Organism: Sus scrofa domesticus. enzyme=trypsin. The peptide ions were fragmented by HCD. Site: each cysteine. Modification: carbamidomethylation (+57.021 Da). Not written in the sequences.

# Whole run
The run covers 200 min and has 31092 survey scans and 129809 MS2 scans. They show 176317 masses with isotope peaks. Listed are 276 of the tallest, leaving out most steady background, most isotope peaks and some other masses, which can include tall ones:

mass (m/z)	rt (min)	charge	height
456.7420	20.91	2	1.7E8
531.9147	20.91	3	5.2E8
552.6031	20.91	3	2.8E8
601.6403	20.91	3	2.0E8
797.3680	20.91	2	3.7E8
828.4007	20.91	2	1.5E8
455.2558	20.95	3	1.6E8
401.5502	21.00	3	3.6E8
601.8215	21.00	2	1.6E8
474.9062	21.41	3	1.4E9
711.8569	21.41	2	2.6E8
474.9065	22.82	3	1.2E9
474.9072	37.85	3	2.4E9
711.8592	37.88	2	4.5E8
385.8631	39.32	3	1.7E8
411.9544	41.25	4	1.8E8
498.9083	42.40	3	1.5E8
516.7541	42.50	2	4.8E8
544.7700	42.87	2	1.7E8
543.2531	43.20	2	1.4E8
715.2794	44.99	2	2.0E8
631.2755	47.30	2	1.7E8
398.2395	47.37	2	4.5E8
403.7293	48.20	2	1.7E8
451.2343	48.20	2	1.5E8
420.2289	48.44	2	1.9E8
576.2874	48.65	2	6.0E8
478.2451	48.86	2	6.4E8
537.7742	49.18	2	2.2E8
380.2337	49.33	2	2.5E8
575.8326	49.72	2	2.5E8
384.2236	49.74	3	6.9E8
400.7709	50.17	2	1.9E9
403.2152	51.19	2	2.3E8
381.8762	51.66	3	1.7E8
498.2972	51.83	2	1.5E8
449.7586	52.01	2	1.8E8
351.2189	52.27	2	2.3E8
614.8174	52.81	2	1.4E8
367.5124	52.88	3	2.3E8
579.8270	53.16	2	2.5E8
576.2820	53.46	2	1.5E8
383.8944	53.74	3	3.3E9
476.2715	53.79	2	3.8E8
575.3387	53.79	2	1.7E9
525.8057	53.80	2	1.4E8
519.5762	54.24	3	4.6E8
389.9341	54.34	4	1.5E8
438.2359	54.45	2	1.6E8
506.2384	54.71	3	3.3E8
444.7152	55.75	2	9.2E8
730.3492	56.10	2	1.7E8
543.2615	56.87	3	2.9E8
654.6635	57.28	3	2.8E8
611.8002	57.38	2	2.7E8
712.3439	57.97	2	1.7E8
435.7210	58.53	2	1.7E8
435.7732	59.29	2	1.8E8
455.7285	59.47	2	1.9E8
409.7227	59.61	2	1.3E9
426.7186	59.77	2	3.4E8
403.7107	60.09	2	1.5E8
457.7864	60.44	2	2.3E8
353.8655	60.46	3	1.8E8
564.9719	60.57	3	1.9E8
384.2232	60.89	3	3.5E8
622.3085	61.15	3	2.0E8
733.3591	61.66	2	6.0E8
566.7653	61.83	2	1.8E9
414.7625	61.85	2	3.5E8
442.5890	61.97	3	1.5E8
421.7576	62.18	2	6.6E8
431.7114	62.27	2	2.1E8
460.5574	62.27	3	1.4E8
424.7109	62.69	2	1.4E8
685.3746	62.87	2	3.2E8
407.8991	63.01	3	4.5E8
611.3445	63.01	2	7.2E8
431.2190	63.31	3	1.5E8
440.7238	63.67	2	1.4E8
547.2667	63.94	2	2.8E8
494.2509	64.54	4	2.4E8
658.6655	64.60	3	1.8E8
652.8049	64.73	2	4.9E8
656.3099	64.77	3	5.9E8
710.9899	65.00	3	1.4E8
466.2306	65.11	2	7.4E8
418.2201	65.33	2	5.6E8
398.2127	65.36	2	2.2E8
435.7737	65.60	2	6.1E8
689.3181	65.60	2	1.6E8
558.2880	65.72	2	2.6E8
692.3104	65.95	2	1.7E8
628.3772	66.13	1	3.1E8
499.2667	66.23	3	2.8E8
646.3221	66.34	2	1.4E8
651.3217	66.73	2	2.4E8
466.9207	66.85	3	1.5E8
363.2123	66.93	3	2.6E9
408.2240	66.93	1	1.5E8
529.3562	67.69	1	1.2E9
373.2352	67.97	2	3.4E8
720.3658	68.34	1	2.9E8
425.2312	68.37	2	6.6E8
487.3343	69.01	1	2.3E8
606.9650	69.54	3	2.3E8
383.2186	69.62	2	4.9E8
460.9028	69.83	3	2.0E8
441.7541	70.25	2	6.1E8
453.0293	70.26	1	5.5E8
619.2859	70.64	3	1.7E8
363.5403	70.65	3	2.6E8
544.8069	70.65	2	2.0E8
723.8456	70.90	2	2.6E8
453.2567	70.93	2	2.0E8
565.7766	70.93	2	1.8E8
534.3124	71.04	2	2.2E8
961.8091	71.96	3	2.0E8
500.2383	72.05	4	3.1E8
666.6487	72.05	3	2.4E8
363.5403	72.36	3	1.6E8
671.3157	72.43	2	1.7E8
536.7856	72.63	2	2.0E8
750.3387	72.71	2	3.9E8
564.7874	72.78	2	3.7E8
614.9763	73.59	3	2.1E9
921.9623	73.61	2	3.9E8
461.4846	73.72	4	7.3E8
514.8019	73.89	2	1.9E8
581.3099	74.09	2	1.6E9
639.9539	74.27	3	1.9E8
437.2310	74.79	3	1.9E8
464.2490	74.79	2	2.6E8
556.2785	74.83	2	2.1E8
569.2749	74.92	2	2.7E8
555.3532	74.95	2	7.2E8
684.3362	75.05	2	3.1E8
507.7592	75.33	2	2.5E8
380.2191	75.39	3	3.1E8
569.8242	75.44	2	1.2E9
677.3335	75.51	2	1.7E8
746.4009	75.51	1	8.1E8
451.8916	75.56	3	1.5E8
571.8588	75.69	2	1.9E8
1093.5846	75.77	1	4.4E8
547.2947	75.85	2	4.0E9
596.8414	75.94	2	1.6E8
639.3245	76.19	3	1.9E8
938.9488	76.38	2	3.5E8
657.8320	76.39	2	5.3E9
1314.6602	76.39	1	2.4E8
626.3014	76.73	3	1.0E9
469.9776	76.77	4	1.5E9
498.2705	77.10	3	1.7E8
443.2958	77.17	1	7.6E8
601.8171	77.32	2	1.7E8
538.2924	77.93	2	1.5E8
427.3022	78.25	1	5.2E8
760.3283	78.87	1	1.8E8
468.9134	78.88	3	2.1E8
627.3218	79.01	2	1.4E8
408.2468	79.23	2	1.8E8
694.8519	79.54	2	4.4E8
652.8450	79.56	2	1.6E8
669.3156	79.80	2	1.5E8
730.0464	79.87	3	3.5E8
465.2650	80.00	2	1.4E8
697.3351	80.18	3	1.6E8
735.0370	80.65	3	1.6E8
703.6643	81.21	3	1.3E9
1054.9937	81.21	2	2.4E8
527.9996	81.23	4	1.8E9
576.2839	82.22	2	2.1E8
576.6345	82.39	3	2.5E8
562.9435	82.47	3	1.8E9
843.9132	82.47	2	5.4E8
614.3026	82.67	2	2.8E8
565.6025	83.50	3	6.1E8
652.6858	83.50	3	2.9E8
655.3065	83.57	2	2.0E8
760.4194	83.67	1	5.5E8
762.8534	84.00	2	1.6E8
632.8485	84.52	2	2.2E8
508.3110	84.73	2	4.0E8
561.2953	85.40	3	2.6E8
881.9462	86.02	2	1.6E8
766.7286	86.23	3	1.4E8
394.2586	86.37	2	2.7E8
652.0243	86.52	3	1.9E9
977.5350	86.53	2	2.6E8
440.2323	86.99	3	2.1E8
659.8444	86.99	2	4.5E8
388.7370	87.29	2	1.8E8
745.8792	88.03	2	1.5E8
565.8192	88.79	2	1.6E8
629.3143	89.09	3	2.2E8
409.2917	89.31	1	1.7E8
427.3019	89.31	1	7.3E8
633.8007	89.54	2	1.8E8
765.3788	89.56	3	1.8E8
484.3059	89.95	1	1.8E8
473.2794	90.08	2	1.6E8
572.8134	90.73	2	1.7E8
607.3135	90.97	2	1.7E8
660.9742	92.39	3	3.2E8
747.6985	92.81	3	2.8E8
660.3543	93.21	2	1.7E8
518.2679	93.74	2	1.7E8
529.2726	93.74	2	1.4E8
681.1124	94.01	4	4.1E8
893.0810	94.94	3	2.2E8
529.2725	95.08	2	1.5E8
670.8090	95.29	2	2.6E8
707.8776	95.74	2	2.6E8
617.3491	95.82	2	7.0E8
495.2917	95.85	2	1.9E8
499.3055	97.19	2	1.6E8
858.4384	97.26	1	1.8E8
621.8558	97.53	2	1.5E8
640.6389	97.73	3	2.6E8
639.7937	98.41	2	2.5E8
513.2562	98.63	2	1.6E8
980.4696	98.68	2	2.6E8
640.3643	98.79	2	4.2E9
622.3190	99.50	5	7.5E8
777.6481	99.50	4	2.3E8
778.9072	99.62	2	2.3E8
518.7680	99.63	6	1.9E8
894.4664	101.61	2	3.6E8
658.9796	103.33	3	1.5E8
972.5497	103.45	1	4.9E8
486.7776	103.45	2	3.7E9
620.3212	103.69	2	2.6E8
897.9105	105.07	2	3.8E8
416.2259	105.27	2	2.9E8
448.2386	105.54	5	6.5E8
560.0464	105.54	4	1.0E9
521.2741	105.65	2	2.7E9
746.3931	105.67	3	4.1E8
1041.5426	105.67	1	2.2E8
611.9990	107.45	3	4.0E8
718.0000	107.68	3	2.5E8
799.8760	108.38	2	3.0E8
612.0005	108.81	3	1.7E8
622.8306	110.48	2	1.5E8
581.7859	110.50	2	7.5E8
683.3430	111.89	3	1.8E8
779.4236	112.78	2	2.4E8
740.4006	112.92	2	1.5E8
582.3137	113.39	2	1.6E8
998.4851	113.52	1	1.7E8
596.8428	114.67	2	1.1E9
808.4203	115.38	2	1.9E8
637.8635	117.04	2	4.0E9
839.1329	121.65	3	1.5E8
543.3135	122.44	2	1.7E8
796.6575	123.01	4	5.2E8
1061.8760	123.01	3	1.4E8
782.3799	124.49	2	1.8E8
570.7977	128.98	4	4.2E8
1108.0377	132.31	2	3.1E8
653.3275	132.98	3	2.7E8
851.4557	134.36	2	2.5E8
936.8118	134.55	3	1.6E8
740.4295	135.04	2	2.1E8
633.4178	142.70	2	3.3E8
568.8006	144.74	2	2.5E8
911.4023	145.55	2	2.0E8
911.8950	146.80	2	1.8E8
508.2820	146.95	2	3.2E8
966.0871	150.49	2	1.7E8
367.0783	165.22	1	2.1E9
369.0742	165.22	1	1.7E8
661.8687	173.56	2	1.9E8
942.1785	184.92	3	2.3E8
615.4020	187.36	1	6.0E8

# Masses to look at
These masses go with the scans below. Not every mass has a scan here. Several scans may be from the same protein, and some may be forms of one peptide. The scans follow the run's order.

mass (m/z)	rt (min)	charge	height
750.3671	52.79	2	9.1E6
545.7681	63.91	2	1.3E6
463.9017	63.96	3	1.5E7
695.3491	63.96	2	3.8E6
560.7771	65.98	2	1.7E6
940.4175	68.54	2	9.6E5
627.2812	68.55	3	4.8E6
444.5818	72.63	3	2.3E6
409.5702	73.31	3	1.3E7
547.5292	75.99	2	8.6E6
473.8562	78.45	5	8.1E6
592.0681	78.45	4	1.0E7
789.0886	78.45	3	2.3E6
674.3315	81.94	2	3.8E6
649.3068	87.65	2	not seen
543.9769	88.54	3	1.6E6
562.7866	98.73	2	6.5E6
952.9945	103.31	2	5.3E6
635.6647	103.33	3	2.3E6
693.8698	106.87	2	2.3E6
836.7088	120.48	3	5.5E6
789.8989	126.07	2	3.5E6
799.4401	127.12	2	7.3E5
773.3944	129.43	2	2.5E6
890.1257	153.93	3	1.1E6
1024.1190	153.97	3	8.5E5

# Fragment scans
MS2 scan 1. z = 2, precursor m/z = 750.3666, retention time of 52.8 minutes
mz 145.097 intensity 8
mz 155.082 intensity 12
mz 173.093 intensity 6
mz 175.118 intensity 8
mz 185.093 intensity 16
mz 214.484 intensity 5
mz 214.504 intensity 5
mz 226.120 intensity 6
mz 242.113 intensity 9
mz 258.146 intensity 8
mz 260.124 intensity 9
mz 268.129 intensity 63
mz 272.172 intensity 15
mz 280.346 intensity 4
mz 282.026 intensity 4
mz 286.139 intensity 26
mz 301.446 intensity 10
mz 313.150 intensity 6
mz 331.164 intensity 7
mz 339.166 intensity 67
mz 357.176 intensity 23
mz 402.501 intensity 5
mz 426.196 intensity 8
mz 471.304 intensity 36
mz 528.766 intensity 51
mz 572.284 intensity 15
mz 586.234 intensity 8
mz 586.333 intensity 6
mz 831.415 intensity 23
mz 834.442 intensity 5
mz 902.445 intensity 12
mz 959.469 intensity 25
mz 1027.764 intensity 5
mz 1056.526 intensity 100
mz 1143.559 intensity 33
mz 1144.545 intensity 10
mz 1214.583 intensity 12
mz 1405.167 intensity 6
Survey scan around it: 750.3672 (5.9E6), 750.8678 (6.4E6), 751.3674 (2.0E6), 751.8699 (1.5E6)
Peptide call: (ac)-AATASPGAGGMDAKPR
P(correct): 0.99
Fragment assignments: 1056.526 [y11] | 339.166 [b4-H2O] | 268.129 [b3-H2O] | 528.766 [y11^2+] | 471.304 [y4] | 1143.559 [y12] | 286.139 [b3] | 959.469 [y10] | 357.176 [b4] | 831.415 [y8] | 185.093 [b2] | 572.284 [y12^2+] | 272.172 [y2] | 902.445 [y9] | 1214.583 [y13] | 155.082 [internal-PG] | 242.113 [internal-SPG] | 260.124 [internal-TAS] | 175.118 [y1] | 258.146 [a3] | 426.196 [b5-H2O] | 145.097 [internal-AT-CO] | 331.164 [internal-ATAS] | 313.150 [internal-ASPG] | 586.333 [y5] | 226.120 [internal-PGA] | 173.093 [internal-AT]

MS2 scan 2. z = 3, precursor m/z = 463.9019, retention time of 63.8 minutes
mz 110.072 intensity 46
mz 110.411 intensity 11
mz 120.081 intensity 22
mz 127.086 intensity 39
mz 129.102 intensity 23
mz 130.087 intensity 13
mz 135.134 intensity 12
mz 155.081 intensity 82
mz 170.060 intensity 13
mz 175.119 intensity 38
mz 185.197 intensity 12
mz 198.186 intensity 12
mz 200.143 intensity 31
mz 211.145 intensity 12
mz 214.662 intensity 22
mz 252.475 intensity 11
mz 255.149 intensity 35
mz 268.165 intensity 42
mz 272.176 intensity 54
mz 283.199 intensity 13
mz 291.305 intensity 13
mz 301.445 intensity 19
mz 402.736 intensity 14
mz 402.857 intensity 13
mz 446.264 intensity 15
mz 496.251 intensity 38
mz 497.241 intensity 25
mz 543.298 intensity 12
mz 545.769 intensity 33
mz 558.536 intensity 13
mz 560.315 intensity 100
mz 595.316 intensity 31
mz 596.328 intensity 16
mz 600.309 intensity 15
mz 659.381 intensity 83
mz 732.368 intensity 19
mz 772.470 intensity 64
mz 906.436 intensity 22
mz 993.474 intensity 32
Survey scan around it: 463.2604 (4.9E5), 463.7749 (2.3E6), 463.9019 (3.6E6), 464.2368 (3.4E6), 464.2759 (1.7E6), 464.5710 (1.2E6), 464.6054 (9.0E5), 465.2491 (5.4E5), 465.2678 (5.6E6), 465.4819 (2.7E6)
Peptide call: WLPSSSHVTGYR
P(correct): 0.99
Fragment assignments: 272.176 [a2] | 110.072 [immonium H] | 496.251 [y4] | 175.119 [y1] | 545.769 [y10^2+] | 993.474 [y9] | 595.316 [y5] | 497.241 [y9^2+] | 906.436 [y8]

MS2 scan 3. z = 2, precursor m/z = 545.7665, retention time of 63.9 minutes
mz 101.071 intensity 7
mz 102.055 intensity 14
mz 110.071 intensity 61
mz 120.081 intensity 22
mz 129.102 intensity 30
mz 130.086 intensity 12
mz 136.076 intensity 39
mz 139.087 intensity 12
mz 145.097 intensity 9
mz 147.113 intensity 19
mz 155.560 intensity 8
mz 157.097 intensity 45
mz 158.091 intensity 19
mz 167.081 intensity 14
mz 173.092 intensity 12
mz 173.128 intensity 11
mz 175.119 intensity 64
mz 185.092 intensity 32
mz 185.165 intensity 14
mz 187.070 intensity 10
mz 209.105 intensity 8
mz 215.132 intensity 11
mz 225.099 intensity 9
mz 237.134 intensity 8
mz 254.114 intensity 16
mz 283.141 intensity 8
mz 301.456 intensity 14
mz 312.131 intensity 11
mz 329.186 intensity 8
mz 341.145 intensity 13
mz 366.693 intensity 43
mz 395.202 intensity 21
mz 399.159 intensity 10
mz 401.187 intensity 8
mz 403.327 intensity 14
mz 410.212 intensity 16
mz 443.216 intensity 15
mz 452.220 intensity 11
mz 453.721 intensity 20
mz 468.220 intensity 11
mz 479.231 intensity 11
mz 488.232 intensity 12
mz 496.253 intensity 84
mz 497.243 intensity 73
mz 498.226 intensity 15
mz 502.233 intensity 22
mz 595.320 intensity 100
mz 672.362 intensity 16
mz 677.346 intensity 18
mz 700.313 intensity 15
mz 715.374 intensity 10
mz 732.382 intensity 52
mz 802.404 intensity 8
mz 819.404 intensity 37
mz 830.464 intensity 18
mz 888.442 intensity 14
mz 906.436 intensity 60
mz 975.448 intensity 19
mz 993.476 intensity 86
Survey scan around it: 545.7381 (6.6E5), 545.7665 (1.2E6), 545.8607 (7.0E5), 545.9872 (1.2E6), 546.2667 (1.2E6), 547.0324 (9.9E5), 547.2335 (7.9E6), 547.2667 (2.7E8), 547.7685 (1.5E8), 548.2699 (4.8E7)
Relative to scan 2, the neutral mass is about 299.17 Da lighter. Shared peaks include scan 2's y1, y4, y5, y8, y9 and y9^2+.
Peptide call: PSSSHVTGYR
P(correct): 0.99
Fragment assignments: 595.320 [y5] | 993.476 [y9] | 496.253 [y4] | 497.243 [y9^2+] | 175.119 [y1] | 110.071 [immonium H] | 906.436 [y8] | 732.382 [y6] | 157.097 [a2] | 366.693 [y6^2+] | 136.076 [immonium Y] | 819.404 [y7] | 185.092 [b2] | 395.202 [y3] | 453.721 [y8^2+] | 158.091 [y1-NH3] | 975.448 [y9-H2O] | 410.212 [y7^2+] | 254.114 [b3-H2O] | 167.081 [b2-H2O] | 888.442 [y8-H2O] | 341.145 [b4-H2O] | 488.232 [y9-H2O^2+] | 479.231 [y4-NH3] | 312.131 [internal-SSH] | 399.159 [internal-SSSH] | 225.099 [internal-SH] | 237.134 [internal-HV]

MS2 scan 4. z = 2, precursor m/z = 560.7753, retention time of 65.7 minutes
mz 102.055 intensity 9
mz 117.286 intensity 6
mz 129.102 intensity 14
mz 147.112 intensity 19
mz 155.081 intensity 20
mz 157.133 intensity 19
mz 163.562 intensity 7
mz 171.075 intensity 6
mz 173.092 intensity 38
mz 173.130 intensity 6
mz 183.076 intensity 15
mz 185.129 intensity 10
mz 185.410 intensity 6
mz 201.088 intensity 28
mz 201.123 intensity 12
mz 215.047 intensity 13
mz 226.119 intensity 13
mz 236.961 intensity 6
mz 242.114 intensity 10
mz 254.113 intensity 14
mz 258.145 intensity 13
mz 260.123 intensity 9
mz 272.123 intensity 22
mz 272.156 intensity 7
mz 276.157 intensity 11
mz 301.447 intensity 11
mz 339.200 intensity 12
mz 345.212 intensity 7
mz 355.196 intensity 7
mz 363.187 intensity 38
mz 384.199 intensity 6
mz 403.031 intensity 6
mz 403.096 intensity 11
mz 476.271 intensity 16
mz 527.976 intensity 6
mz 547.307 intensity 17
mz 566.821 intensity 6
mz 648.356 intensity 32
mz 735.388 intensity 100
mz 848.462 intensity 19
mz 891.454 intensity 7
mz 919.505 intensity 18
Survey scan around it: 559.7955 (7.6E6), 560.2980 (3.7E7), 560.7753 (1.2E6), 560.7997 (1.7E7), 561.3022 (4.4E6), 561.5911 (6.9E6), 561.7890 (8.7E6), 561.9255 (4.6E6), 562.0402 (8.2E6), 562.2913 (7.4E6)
Peptide call: unassigned
Seems to contain ions of: EAALSTALSEK, charge 2, m/z 560.30; its peaks: 147.112 [y1] | 201.088 [b2] | 272.123 [b3] | 276.157 [y2] | 363.187 [y3] | 476.271 [y4] | 547.307 [y5] | 648.356 [y6] | 735.388 [y7] | 919.505 [y9]

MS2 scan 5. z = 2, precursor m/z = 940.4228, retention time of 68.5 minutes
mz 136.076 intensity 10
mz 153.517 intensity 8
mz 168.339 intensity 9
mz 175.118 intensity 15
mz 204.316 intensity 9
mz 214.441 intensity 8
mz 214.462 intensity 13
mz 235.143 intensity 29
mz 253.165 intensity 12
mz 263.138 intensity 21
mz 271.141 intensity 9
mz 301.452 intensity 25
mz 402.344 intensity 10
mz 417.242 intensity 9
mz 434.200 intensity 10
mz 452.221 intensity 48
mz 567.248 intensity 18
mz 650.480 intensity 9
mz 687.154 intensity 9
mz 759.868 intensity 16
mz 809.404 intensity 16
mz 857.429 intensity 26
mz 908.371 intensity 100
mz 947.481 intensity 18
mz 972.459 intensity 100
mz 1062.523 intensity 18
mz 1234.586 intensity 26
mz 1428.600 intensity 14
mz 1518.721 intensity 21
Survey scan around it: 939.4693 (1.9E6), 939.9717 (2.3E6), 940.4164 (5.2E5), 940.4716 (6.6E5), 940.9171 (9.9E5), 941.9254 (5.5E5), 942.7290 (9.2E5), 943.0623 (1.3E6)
Peptide call: IRLEETDDPEDDYGGR
P(correct): 0.90
Fragment assignments: 908.371 [y8] | 972.459 [b8] | 452.221 [y4] | 857.429 [b7] | 567.248 [y5] | 175.118 [y1] | 1428.600 [b12] | 253.165 [b2-NH3] | 136.076 [immonium Y]

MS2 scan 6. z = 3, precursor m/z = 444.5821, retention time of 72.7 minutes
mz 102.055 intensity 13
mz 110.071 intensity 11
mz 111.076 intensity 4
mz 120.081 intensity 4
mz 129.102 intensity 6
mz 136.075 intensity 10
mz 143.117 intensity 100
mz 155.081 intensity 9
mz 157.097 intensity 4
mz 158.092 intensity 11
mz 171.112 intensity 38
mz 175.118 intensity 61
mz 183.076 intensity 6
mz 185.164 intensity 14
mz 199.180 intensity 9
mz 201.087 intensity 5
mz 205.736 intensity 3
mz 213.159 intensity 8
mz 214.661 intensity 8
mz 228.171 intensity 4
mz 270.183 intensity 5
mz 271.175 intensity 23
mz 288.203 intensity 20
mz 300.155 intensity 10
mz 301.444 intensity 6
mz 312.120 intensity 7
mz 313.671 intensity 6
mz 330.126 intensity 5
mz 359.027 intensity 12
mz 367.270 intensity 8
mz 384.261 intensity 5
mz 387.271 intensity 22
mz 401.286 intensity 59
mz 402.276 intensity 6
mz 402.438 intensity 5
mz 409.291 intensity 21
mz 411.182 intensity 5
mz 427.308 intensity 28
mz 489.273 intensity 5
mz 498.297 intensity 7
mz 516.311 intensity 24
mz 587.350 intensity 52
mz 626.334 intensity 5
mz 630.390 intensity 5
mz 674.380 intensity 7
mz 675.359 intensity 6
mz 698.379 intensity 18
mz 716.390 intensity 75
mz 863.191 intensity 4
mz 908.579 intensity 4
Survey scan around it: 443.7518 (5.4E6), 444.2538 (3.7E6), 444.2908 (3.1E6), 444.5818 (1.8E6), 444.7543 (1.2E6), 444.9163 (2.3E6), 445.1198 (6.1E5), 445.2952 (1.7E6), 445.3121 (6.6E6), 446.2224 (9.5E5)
Peptide call: unassigned

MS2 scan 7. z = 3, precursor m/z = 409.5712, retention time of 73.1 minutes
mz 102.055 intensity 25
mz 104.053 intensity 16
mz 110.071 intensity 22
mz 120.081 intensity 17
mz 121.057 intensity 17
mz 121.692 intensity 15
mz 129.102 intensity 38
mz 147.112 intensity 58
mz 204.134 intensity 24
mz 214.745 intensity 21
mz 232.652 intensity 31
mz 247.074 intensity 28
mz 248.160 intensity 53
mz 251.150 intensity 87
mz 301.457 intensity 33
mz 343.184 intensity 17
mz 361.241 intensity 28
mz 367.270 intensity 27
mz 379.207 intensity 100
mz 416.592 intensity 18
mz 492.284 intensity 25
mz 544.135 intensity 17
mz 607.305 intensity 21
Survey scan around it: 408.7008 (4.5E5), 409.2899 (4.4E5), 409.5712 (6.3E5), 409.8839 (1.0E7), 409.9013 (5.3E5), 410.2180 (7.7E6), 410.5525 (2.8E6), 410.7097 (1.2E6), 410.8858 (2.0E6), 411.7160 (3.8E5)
Peptide call: no confident match

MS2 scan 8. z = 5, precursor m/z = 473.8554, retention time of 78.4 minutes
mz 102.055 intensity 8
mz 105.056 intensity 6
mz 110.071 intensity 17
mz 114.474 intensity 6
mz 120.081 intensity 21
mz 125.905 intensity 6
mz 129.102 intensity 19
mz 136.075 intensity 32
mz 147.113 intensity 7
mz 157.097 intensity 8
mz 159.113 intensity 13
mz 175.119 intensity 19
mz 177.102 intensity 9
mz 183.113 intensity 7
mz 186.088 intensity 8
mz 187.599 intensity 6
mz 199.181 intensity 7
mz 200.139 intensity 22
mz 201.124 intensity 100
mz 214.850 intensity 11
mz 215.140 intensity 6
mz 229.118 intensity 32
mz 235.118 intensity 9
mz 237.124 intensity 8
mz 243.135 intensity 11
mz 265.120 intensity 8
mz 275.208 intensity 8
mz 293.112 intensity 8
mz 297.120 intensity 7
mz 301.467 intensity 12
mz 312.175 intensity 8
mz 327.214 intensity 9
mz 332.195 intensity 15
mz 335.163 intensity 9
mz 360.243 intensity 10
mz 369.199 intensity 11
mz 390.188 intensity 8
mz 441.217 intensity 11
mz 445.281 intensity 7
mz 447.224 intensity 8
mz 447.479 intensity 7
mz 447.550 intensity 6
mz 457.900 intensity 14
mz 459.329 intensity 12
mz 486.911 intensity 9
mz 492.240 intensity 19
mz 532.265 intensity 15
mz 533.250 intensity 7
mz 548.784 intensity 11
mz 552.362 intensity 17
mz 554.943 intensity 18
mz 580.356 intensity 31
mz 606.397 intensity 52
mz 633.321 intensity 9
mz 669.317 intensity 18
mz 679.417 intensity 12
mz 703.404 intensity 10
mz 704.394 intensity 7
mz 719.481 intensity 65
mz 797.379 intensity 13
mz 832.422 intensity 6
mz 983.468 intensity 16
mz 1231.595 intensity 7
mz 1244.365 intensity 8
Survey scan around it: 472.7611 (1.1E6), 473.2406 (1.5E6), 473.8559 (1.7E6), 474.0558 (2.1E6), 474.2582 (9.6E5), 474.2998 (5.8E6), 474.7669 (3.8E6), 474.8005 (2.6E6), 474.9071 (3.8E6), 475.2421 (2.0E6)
Peptide call: GLRPGVVYEGQLISVQHYGHR
P(correct): 0.99
Fragment assignments: 136.075 [immonium Y] | 580.356 [b6] | 175.119 [y1] | 492.240 [y8^2+] | 669.317 [y5] | 552.362 [a6] | 110.071 [immonium H] | 983.468 [y8] | 532.265 [y4] | 797.379 [y6] | 679.417 [b7] | 369.199 [y3] | 548.784 [y9^2+] | 335.163 [y5^2+] | 327.214 [b3] | 312.175 [y2] | 102.055 [immonium E]

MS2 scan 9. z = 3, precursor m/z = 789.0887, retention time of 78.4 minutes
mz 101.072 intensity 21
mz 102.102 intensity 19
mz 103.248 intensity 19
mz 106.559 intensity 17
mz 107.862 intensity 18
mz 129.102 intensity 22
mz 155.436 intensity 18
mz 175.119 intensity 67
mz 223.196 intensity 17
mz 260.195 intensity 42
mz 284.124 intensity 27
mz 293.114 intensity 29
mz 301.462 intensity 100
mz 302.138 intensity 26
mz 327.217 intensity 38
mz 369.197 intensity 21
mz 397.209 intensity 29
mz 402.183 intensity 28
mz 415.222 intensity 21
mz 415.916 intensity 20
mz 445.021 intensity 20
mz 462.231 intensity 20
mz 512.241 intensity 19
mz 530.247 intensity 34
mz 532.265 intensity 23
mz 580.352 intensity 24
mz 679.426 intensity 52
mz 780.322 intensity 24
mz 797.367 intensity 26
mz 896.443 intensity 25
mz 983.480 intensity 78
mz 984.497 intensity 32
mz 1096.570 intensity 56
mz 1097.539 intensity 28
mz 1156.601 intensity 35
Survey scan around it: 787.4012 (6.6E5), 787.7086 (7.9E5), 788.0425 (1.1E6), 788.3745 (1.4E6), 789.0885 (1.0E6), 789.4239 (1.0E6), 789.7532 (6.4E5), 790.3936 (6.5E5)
The same neutral mass as scan 8, in a different charge state and at about the same time. Recurring here: scan 8's b3, b6, b7, y1, y3, y4, y6 and y8.
Peptide call: GLRPGVVYEGQLISVQHYGHR
P(correct): 0.99
Fragment assignments: 983.480 [y8] | 175.119 [y1] | 1096.570 [y9] | 679.426 [b7] | 327.217 [b3] | 1156.601 [b11] | 293.114 [internal-YE] | 797.367 [y6] | 896.443 [y7] | 580.352 [b6] | 532.265 [y4] | 101.072 [immonium Q] | 369.197 [y3]

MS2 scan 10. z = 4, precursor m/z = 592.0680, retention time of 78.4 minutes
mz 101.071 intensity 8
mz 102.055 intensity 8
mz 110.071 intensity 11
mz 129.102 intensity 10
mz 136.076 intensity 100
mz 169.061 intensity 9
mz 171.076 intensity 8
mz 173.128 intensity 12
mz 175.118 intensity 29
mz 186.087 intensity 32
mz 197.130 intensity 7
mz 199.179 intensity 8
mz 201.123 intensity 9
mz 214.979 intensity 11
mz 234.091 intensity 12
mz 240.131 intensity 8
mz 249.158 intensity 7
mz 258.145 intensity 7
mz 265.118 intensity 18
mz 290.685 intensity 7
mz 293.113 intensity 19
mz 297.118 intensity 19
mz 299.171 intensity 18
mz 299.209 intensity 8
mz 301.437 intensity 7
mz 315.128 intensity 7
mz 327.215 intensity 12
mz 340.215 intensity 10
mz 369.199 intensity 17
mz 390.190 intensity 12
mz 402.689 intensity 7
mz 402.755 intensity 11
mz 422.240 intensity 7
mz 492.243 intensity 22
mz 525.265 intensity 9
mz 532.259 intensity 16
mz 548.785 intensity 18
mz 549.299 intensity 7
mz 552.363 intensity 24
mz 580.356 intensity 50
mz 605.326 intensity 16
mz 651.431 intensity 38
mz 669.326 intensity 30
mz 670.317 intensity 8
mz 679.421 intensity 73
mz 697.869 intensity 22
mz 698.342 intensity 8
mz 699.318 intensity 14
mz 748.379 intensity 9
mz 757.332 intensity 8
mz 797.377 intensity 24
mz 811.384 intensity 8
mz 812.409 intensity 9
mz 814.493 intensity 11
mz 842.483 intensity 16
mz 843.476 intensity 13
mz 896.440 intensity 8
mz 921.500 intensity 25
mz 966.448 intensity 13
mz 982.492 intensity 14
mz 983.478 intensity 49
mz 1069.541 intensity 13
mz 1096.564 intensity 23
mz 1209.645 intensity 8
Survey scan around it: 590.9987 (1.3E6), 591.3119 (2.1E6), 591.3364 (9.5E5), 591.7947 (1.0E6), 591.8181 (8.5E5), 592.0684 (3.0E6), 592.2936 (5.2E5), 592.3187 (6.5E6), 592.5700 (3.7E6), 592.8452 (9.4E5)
Same neutral mass as scan 9, in a different charge state and at about the same time. Shared peaks include scan 9's b7, y1, y3, y4, y6, y7, y8 and y9.
Peptide call: GLRPGVVYEGQLISVQHYGHR
P(correct): 0.99
Fragment assignments: 136.076 [immonium Y] | 679.421 [b7] | 580.356 [b6] | 983.478 [y8] | 651.431 [a7] | 186.087 [internal-GQ] | 669.326 [y5] | 175.118 [y1] | 797.377 [y6] | 552.363 [a6] | 1096.564 [y9] | 492.243 [y8^2+] | 697.869 [y12^2+] | 297.118 [internal-EGQ-H2O] | 293.113 [internal-YE] | 548.785 [y9^2+] | 299.171 [internal-GQL] | 265.118 [internal-YE-CO] | 369.199 [y3] | 605.326 [y10^2+] | 842.483 [b8] | 532.259 [y4] | 966.448 [y8-NH3] | 173.128 [internal-IS-CO] | 327.215 [b3] | 110.071 [immonium H] | 814.493 [a8] | 340.215 [b7^2+] | 201.123 [internal-IS] | 896.440 [y7] | 1209.645 [y10] | 102.055 [immonium E] | 101.071 [immonium Q] | 315.128 [internal-EGQ] | 290.685 [b6^2+]

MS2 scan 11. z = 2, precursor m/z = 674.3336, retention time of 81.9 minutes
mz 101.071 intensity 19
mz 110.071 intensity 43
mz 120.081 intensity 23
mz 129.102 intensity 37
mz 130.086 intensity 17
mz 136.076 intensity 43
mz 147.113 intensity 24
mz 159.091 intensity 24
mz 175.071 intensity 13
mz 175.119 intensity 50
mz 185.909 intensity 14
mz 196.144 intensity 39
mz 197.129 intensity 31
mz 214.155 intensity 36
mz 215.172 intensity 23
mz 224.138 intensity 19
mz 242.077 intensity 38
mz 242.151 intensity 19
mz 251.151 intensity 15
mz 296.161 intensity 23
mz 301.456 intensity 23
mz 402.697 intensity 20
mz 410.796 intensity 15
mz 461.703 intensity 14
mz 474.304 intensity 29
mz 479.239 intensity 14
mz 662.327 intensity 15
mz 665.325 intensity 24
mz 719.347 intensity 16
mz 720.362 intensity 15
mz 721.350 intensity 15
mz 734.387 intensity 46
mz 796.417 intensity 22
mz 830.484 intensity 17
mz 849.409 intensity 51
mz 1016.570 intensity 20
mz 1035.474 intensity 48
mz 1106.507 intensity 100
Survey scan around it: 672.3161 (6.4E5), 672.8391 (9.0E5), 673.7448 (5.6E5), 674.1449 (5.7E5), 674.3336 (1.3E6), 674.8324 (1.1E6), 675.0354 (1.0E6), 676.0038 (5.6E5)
Peptide call: QLAGEDMEISVR
P(correct): 0.99
Fragment assignments: 1106.507 [y10] | 849.409 [y7] | 175.119 [y1] | 1035.474 [y9] | 734.387 [y6] | 214.155 [a2] | 474.304 [y4] | 665.325 [precursor-H2O^2+] | 296.161 [b3-NH3] | 224.138 [b2-H2O] | 101.071 [a1] | 242.151 [b2]

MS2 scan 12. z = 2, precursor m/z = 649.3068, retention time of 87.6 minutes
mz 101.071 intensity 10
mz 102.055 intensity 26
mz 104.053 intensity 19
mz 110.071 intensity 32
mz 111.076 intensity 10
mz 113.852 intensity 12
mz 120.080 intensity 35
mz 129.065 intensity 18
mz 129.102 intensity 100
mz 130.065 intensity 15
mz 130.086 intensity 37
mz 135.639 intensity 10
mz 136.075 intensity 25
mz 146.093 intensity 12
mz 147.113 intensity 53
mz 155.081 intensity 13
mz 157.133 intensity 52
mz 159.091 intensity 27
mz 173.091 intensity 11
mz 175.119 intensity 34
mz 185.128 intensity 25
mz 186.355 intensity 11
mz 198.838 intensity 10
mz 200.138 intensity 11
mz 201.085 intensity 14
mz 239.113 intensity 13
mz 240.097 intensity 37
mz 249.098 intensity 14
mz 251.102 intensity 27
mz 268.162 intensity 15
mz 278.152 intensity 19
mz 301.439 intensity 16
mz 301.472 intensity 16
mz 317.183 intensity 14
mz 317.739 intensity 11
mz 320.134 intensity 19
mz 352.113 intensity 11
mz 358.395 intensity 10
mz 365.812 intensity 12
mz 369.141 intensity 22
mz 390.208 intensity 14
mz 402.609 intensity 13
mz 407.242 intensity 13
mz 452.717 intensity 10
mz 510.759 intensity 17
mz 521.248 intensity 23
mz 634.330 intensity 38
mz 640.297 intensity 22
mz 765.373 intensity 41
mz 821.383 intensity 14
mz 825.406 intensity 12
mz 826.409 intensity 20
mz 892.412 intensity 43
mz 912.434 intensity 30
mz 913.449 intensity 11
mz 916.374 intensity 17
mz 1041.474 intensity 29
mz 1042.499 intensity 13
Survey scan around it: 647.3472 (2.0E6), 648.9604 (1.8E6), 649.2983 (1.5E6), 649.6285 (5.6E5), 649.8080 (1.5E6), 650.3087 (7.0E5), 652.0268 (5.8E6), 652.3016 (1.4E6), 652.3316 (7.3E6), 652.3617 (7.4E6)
Peptide call: QQEFMLMNTR
P(correct): 0.99
Fragment assignments: 765.373 [y6] | 634.330 [y5] | 240.097 [b2-NH3] | 120.080 [immonium F] | 175.119 [y1] | 912.434 [y7] | 1041.474 [y8] | 102.055 [immonium E] | 521.248 [y4] | 640.297 [precursor-H2O^2+] | 369.141 [b3-NH3] | 104.053 [immonium M] | 390.208 [y3] | 239.113 [b2-H2O] | 101.071 [a1]

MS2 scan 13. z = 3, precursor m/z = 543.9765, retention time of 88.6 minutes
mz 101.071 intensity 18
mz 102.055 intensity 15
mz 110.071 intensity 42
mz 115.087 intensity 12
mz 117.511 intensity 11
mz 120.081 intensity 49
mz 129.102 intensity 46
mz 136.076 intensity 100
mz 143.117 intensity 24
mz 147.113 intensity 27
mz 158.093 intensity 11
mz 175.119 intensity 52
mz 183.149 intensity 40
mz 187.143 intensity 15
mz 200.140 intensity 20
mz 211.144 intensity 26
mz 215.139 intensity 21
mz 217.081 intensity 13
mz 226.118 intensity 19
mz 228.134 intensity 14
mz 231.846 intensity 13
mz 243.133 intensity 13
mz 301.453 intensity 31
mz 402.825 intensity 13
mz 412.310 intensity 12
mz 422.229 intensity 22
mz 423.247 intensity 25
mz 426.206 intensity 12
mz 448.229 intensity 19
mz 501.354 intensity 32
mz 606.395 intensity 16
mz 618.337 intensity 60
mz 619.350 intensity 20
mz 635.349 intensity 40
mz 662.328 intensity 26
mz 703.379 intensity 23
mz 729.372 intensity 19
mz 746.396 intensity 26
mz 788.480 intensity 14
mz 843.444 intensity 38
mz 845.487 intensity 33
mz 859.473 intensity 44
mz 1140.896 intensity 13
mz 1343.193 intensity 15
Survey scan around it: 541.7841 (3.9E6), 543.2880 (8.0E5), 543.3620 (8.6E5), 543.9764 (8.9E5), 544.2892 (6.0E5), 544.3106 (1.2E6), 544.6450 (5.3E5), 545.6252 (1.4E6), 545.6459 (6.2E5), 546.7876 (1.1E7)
Peptide call: KLAPITYPQGLAMAR
P(correct): 0.90
Fragment assignments: 136.076 [immonium Y] | 618.337 [y6] | 175.119 [y1] | 843.444 [y8] | 746.396 [y7] | 422.229 [y8^2+] | 729.372 [y7-NH3] | 448.229 [y4] | 101.071 [immonium Q] | 606.395 [b6-H2O] | 158.093 [y1-NH3]

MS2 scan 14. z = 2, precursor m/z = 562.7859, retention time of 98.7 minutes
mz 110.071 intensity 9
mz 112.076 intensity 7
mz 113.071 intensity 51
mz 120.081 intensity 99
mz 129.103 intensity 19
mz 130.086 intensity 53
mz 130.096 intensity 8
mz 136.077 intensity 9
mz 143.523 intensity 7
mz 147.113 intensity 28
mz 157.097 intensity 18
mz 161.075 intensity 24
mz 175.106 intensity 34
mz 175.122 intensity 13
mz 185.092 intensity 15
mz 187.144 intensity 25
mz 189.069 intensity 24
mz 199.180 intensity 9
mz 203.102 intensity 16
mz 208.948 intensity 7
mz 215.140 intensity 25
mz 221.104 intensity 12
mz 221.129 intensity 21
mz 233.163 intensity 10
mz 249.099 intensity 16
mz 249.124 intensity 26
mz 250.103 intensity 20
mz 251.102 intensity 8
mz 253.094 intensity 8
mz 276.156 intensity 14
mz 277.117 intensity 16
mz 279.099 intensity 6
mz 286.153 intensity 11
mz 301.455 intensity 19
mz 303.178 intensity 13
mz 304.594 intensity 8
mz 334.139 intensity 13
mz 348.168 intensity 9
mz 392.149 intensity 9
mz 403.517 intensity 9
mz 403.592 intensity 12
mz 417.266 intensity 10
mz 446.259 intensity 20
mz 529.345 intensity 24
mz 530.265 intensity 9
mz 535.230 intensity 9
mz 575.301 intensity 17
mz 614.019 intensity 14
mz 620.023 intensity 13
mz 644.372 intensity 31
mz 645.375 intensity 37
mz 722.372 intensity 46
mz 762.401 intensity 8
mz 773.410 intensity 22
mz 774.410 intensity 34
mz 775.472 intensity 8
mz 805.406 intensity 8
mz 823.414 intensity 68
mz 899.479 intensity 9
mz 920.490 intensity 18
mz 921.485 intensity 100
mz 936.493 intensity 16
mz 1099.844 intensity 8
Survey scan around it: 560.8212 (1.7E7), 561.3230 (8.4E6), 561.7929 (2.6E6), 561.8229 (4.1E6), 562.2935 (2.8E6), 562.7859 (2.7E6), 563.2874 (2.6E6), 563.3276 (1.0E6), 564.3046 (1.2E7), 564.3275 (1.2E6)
Peptide call: GMITFEGLEK
P(correct): 0.99
Fragment assignments: 120.081 [immonium F] | 823.414 [y7] | 130.086 [y1-NH3] | 722.372 [y6] | 147.113 [y1] | 161.075 [a2] | 189.069 [b2] | 446.259 [y4] | 129.103 [y1-H2O] | 575.301 [y5] | 936.493 [y8] | 276.156 [y2] | 334.139 [internal-FEG] | 805.406 [y7-H2O]

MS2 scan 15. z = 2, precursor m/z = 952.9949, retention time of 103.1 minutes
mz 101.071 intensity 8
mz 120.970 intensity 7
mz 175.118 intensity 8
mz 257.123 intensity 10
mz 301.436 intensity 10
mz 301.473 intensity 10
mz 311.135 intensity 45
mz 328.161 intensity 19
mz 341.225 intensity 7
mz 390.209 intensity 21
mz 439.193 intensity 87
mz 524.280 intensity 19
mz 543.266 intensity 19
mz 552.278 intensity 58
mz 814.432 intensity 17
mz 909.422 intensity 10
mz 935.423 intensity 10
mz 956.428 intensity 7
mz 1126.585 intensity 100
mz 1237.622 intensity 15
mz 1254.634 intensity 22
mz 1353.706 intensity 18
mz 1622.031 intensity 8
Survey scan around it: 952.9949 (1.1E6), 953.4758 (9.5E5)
Peptide call: (pyro)-QAQQIVQPQSPLVDSQR
P(correct): 0.99
Fragment assignments: 1126.585 [y10] | 439.193 [b4] | 552.278 [b5] | 311.135 [b3] | 1254.634 [y11] | 390.209 [y3] | 524.280 [a5] | 328.161 [internal-AQQ] | 1353.706 [y12] | 814.432 [y7] | 1237.622 [y11-NH3] | 257.123 [internal-QQ] | 175.118 [y1] | 101.071 [immonium Q]

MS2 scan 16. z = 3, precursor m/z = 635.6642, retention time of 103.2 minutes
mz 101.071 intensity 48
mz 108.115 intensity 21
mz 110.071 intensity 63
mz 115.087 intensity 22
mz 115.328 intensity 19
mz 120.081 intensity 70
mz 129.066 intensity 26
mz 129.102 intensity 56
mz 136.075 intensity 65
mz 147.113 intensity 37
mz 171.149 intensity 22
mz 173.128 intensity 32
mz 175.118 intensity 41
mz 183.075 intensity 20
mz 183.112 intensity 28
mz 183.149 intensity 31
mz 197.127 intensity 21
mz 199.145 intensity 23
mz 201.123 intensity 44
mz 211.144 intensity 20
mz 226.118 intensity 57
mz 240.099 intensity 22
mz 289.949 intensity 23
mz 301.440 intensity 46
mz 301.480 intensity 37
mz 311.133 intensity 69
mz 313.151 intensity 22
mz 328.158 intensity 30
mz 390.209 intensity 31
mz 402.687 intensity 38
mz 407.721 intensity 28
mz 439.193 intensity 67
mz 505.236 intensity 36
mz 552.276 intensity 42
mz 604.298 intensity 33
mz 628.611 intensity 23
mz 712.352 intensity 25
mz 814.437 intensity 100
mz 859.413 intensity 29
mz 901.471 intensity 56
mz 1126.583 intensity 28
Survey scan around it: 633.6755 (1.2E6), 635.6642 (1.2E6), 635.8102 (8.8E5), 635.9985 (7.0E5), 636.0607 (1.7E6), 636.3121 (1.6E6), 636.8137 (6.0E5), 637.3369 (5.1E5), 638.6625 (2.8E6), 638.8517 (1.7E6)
Same neutral mass as scan 15, in a different charge state and at about the same time. Shared peaks include that scan's b3, b4, b5, y1, y3, y7 and y10.
Peptide call: (pyro)-QAQQIVQPQSPLVDSQR
P(correct): 0.99
Fragment assignments: 814.437 [y7] | 311.133 [b3] | 439.193 [b4] | 901.471 [y8] | 101.071 [immonium Q] | 552.276 [b5] | 175.118 [y1] | 505.236 [y4] | 604.298 [y5] | 390.209 [y3] | 328.158 [internal-AQQ] | 407.721 [y7^2+] | 1126.583 [y10] | 313.151 [internal-PQS] | 183.075 [b2]

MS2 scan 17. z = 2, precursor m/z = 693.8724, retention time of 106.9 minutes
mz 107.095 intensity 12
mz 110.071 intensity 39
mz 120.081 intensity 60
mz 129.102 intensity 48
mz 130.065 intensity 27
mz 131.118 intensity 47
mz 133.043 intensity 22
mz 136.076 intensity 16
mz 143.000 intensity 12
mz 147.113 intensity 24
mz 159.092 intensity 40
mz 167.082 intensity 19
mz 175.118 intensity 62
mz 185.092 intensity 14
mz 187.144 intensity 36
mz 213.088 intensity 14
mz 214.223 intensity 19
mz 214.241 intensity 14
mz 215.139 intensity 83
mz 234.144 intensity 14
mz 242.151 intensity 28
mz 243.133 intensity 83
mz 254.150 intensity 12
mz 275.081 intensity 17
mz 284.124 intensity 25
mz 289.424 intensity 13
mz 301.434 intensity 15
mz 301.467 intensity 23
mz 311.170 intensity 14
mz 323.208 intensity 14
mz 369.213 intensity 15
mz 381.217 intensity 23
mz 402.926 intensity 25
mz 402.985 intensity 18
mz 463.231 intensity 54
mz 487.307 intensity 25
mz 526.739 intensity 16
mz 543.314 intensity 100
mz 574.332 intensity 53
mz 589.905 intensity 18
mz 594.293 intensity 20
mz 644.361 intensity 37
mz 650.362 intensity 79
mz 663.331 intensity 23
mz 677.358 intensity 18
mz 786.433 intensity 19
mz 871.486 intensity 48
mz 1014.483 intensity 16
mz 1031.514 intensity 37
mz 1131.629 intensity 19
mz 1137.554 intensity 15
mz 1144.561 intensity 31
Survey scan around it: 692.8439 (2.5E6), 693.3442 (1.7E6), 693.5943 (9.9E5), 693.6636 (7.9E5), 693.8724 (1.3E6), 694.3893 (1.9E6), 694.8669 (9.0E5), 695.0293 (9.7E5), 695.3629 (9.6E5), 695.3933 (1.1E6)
Peptide call: LEICNLTPDALK
P(correct): 0.90
Fragment assignments: 543.314 [y5] | 243.133 [b2] | 215.139 [a2] | 129.102 [y1-H2O] | 871.486 [y8] | 644.361 [y6] | 1031.514 [y9] | 284.124 [internal-PDA] | 147.113 [y1] | 133.043 [immonium C(cam)] | 1014.483 [y9-NH3]

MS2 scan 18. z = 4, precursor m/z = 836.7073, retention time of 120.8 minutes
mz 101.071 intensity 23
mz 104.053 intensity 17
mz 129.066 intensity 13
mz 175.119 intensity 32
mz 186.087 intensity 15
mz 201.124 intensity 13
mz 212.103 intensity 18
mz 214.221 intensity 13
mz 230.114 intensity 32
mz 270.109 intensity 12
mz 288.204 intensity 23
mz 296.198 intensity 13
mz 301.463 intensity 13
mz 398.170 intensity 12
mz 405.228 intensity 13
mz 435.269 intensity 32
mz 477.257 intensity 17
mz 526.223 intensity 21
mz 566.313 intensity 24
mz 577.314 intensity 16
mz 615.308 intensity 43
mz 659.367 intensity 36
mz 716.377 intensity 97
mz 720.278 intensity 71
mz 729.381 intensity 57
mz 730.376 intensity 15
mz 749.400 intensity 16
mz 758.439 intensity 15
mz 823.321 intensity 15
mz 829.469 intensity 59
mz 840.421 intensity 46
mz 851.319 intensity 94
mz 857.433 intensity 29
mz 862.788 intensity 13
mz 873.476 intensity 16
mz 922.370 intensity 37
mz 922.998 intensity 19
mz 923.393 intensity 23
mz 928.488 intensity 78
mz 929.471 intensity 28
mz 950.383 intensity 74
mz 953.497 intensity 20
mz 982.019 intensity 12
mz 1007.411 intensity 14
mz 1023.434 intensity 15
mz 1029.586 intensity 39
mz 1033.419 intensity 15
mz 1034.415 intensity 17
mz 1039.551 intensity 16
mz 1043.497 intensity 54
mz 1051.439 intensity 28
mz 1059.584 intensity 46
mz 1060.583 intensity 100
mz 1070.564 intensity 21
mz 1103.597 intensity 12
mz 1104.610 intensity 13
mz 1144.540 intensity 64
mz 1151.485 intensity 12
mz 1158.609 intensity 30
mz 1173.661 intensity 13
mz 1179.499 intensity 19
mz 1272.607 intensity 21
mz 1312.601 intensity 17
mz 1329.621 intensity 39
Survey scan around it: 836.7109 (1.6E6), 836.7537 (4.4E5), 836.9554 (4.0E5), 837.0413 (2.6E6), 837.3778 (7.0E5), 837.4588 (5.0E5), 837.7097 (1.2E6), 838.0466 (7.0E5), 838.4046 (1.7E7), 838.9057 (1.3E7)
Peptide call: RTDELPQLVTLPHPNLHGPEILDVPSTVQK
P(correct): 0.90
Fragment assignments: 840.421 [b7] | 615.308 [b5] | 659.367 [y6] | 101.071 [immonium Q] | 953.497 [b8] | 477.257 [b8^2+] | 577.314 [b10^2+] | 873.476 [y8] | 1039.551 [y19^2+] | 758.439 [y7] | 862.788 [b23^3+] | 982.019 [y18-H2O^2+]

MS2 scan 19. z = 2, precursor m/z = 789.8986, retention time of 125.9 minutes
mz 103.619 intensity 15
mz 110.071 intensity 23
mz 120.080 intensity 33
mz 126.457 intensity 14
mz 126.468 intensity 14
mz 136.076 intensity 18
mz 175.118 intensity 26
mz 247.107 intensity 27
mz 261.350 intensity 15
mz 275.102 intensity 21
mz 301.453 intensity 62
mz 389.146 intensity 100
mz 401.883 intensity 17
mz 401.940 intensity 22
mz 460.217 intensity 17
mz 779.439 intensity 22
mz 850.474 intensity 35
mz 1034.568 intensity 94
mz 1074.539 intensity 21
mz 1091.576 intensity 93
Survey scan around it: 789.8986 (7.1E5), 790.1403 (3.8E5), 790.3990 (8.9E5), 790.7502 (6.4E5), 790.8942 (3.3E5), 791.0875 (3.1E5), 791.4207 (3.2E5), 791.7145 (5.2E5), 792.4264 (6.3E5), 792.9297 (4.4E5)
Peptide call: (pyro)-QYNVGPSASQYLLR
P(correct): 0.99
Fragment assignments: 389.146 [b3] | 1034.568 [y9] | 1091.576 [y10] | 850.474 [y7] | 247.107 [a2] | 175.118 [y1] | 779.439 [y6] | 275.102 [b2] | 136.076 [immonium Y]

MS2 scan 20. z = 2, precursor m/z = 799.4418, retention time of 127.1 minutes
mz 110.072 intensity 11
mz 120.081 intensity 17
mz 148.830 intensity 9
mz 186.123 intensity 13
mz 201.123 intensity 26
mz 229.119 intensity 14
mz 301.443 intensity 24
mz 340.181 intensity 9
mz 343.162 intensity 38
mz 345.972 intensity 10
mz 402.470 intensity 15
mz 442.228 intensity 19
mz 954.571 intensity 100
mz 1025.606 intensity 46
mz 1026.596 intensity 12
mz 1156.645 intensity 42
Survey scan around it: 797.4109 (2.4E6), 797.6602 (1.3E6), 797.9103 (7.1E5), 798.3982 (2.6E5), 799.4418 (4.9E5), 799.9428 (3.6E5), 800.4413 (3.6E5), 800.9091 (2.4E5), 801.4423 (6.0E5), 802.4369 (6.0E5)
Peptide call: DLNVMAPGLTIQAVR
P(correct): 0.90
Fragment assignments: 954.571 [y9] | 1025.606 [y10] | 1156.645 [y11] | 343.162 [b3] | 201.123 [a2] | 442.228 [b4] | 229.119 [b2]

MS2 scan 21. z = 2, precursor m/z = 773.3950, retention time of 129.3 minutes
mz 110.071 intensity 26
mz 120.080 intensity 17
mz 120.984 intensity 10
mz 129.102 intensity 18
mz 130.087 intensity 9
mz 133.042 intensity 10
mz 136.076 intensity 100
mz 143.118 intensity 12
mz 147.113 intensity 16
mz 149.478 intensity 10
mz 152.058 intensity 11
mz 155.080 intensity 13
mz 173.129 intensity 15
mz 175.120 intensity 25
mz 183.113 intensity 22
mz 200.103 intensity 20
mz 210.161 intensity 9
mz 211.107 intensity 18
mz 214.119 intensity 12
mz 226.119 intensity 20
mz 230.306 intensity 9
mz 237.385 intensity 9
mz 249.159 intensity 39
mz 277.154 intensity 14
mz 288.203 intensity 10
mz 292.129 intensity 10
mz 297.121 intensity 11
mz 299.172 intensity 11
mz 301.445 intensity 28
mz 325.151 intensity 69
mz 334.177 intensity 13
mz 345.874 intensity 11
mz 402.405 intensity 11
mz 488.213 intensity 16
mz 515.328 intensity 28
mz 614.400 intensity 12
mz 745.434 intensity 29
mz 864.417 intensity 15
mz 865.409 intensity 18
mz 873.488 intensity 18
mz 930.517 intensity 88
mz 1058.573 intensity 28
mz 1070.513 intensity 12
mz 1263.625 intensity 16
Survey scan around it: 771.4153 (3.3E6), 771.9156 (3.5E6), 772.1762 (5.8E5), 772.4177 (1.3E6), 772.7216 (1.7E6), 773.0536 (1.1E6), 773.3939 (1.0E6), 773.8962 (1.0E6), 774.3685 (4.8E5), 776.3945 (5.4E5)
Peptide call: (pyro)-QVNYQGQMVNLIR
P(correct): 0.99
Fragment assignments: 136.076 [immonium Y] | 930.517 [y8] | 325.151 [b3] | 745.434 [y6] | 515.328 [y4] | 1058.573 [y9] | 175.120 [y1] | 183.113 [a2] | 873.488 [y7] | 211.107 [b2] | 488.213 [b4] | 614.400 [y5] | 214.119 [internal-VN] | 292.129 [internal-YQ] | 288.203 [y2]

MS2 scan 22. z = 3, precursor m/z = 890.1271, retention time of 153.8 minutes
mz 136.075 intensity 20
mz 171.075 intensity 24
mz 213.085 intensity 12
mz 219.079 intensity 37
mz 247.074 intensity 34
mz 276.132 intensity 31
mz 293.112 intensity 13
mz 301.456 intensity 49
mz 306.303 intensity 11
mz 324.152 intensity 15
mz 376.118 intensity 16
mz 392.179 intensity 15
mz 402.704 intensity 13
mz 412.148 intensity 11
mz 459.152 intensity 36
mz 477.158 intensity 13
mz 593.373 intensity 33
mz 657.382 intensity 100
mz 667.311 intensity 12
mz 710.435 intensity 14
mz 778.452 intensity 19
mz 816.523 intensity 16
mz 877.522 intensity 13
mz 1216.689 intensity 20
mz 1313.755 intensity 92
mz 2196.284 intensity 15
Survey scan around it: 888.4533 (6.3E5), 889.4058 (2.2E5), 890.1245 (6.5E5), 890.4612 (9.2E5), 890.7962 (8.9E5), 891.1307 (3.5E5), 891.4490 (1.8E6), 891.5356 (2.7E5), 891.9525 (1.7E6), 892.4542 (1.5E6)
Peptide call: DMETIGFAVYEVPPELVGQPVHLK
P(correct): 0.90
Fragment assignments: 657.382 [y12^2+] | 1313.755 [y12] | 219.079 [a2] | 459.152 [b4-H2O] | 247.074 [b2] | 593.373 [y5] | 276.132 [internal-GFA] | 136.075 [immonium Y] | 1216.689 [y11] | 778.452 [y7] | 376.118 [b3] | 392.179 [internal-VYE] | 324.152 [internal-PPE] | 293.112 [internal-YE] | 477.158 [b4] | 877.522 [y8]

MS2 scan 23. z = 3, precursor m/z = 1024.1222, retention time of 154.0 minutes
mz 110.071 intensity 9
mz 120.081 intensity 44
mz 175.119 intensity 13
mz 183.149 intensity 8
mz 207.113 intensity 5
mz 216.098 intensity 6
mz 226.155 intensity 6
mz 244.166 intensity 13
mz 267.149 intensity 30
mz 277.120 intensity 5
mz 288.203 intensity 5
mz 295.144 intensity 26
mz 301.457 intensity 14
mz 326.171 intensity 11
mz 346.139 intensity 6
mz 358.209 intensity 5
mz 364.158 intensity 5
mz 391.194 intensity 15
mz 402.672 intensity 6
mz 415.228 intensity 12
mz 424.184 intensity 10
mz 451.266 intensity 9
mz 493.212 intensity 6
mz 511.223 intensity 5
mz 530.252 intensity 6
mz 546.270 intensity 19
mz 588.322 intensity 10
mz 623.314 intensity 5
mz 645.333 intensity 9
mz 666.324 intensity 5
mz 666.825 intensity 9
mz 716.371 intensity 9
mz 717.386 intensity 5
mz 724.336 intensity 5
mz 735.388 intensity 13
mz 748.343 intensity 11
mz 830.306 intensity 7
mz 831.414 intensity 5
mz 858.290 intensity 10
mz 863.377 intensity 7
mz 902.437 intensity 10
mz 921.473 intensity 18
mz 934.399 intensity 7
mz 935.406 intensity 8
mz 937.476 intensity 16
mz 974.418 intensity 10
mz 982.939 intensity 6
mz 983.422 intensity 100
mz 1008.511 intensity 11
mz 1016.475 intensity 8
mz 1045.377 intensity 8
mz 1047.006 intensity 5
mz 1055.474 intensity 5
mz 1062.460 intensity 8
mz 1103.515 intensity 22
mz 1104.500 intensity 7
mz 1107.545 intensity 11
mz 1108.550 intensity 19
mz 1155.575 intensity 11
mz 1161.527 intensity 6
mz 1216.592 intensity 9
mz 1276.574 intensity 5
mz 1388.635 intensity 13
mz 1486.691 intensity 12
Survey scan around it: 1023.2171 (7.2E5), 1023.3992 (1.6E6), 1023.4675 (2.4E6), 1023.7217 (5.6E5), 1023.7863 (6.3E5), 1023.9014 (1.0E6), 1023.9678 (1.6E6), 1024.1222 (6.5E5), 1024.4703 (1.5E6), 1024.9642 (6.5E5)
Peptide call: TNTNVNCPIECFMPLDVQADIEDSRE selected as M+3
P(correct): 0.85
Other contenders: something else (0.15)
Fragment assignments: 120.081 [immonium F] | 391.194 [y3] | 1486.691 [y13] | 748.343 [y6] | 935.406 [y8 iso1] | 1062.460 [y9] | 863.377 [y7] | 934.399 [y8] | 530.252 [b5] | 216.098 [b2] | 1161.527 [y10] | 1276.574 [y11]

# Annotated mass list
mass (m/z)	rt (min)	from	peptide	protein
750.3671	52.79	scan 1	(ac)-AATASPGAGGMDAKPR	SLC25A11
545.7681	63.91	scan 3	PSSSHVTGYR	FN1
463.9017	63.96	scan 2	WLPSSSHVTGYR	FN1
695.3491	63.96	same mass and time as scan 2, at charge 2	WLPSSSHVTGYR	FN1
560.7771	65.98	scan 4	unknown	-
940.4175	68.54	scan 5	IRLEETDDPEDDYGGR	CAPN1
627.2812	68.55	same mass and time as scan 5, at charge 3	IRLEETDDPEDDYGGR	CAPN1
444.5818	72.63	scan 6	unknown	-
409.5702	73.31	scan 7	unknown	-
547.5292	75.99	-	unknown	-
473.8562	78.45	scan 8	GLRPGVVYEGQLISVQHYGHR	FN1
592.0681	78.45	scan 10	GLRPGVVYEGQLISVQHYGHR	FN1
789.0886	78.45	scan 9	GLRPGVVYEGQLISVQHYGHR	FN1
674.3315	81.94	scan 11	QLAGEDMEISVR	CAPN1
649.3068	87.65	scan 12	QQEFMLMNTR	PLGRKT
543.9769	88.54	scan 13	KLAPITYPQGLAMAR	a variant or close relative of RAC2
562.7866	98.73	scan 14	GMITFEGLEK	PLGRKT
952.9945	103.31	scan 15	(pyro)-QAQQIVQPQSPLVDSQR	FN1
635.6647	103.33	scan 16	(pyro)-QAQQIVQPQSPLVDSQR	FN1
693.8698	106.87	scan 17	LEICNLTPDALK	CAPN1
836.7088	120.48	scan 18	RTDELPQLVTLPHPNLHGPEILDVPSTVQK	FN1
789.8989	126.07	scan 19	(pyro)-QYNVGPSASQYLLR	FN1
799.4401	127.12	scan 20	DLNVMAPGLTIQAVR	ERLIN1
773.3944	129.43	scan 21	(pyro)-QVNYQGQMVNLIR	CAPN1
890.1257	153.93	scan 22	DMETIGFAVYEVPPELVGQPVHLK	CAPN1
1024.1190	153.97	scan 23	TNTNVNCPIECFMPLDVQADIEDSRE selected as M+3	FN1

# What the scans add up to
- Scans 2, 3, 8, 9, 10, 15, 16, 18, 19 and 23: 7 peptides of Fibronectin (FN1, A0A8D1VDG8). These scans cover residues 32-48, 671-691, 1042-1055, 1654-1665, 2082-2111 and 2453-2478 of its 2478 residues.
- Scans 5, 11, 17, 21 and 22: 5 peptides of Calpain-1 catalytic subunit (CAPN1, P35750). These scans cover residues 281-293, 348-359, 399-414, 438-461 and 553-564 of its 714 residues.
- Scans 12 and 14: 2 peptides of Plasminogen receptor with a C-terminal lysine (PLGRKT, A0A8D0JQ42). These scans cover residues 16-25 and 165-174 of its 186 residues.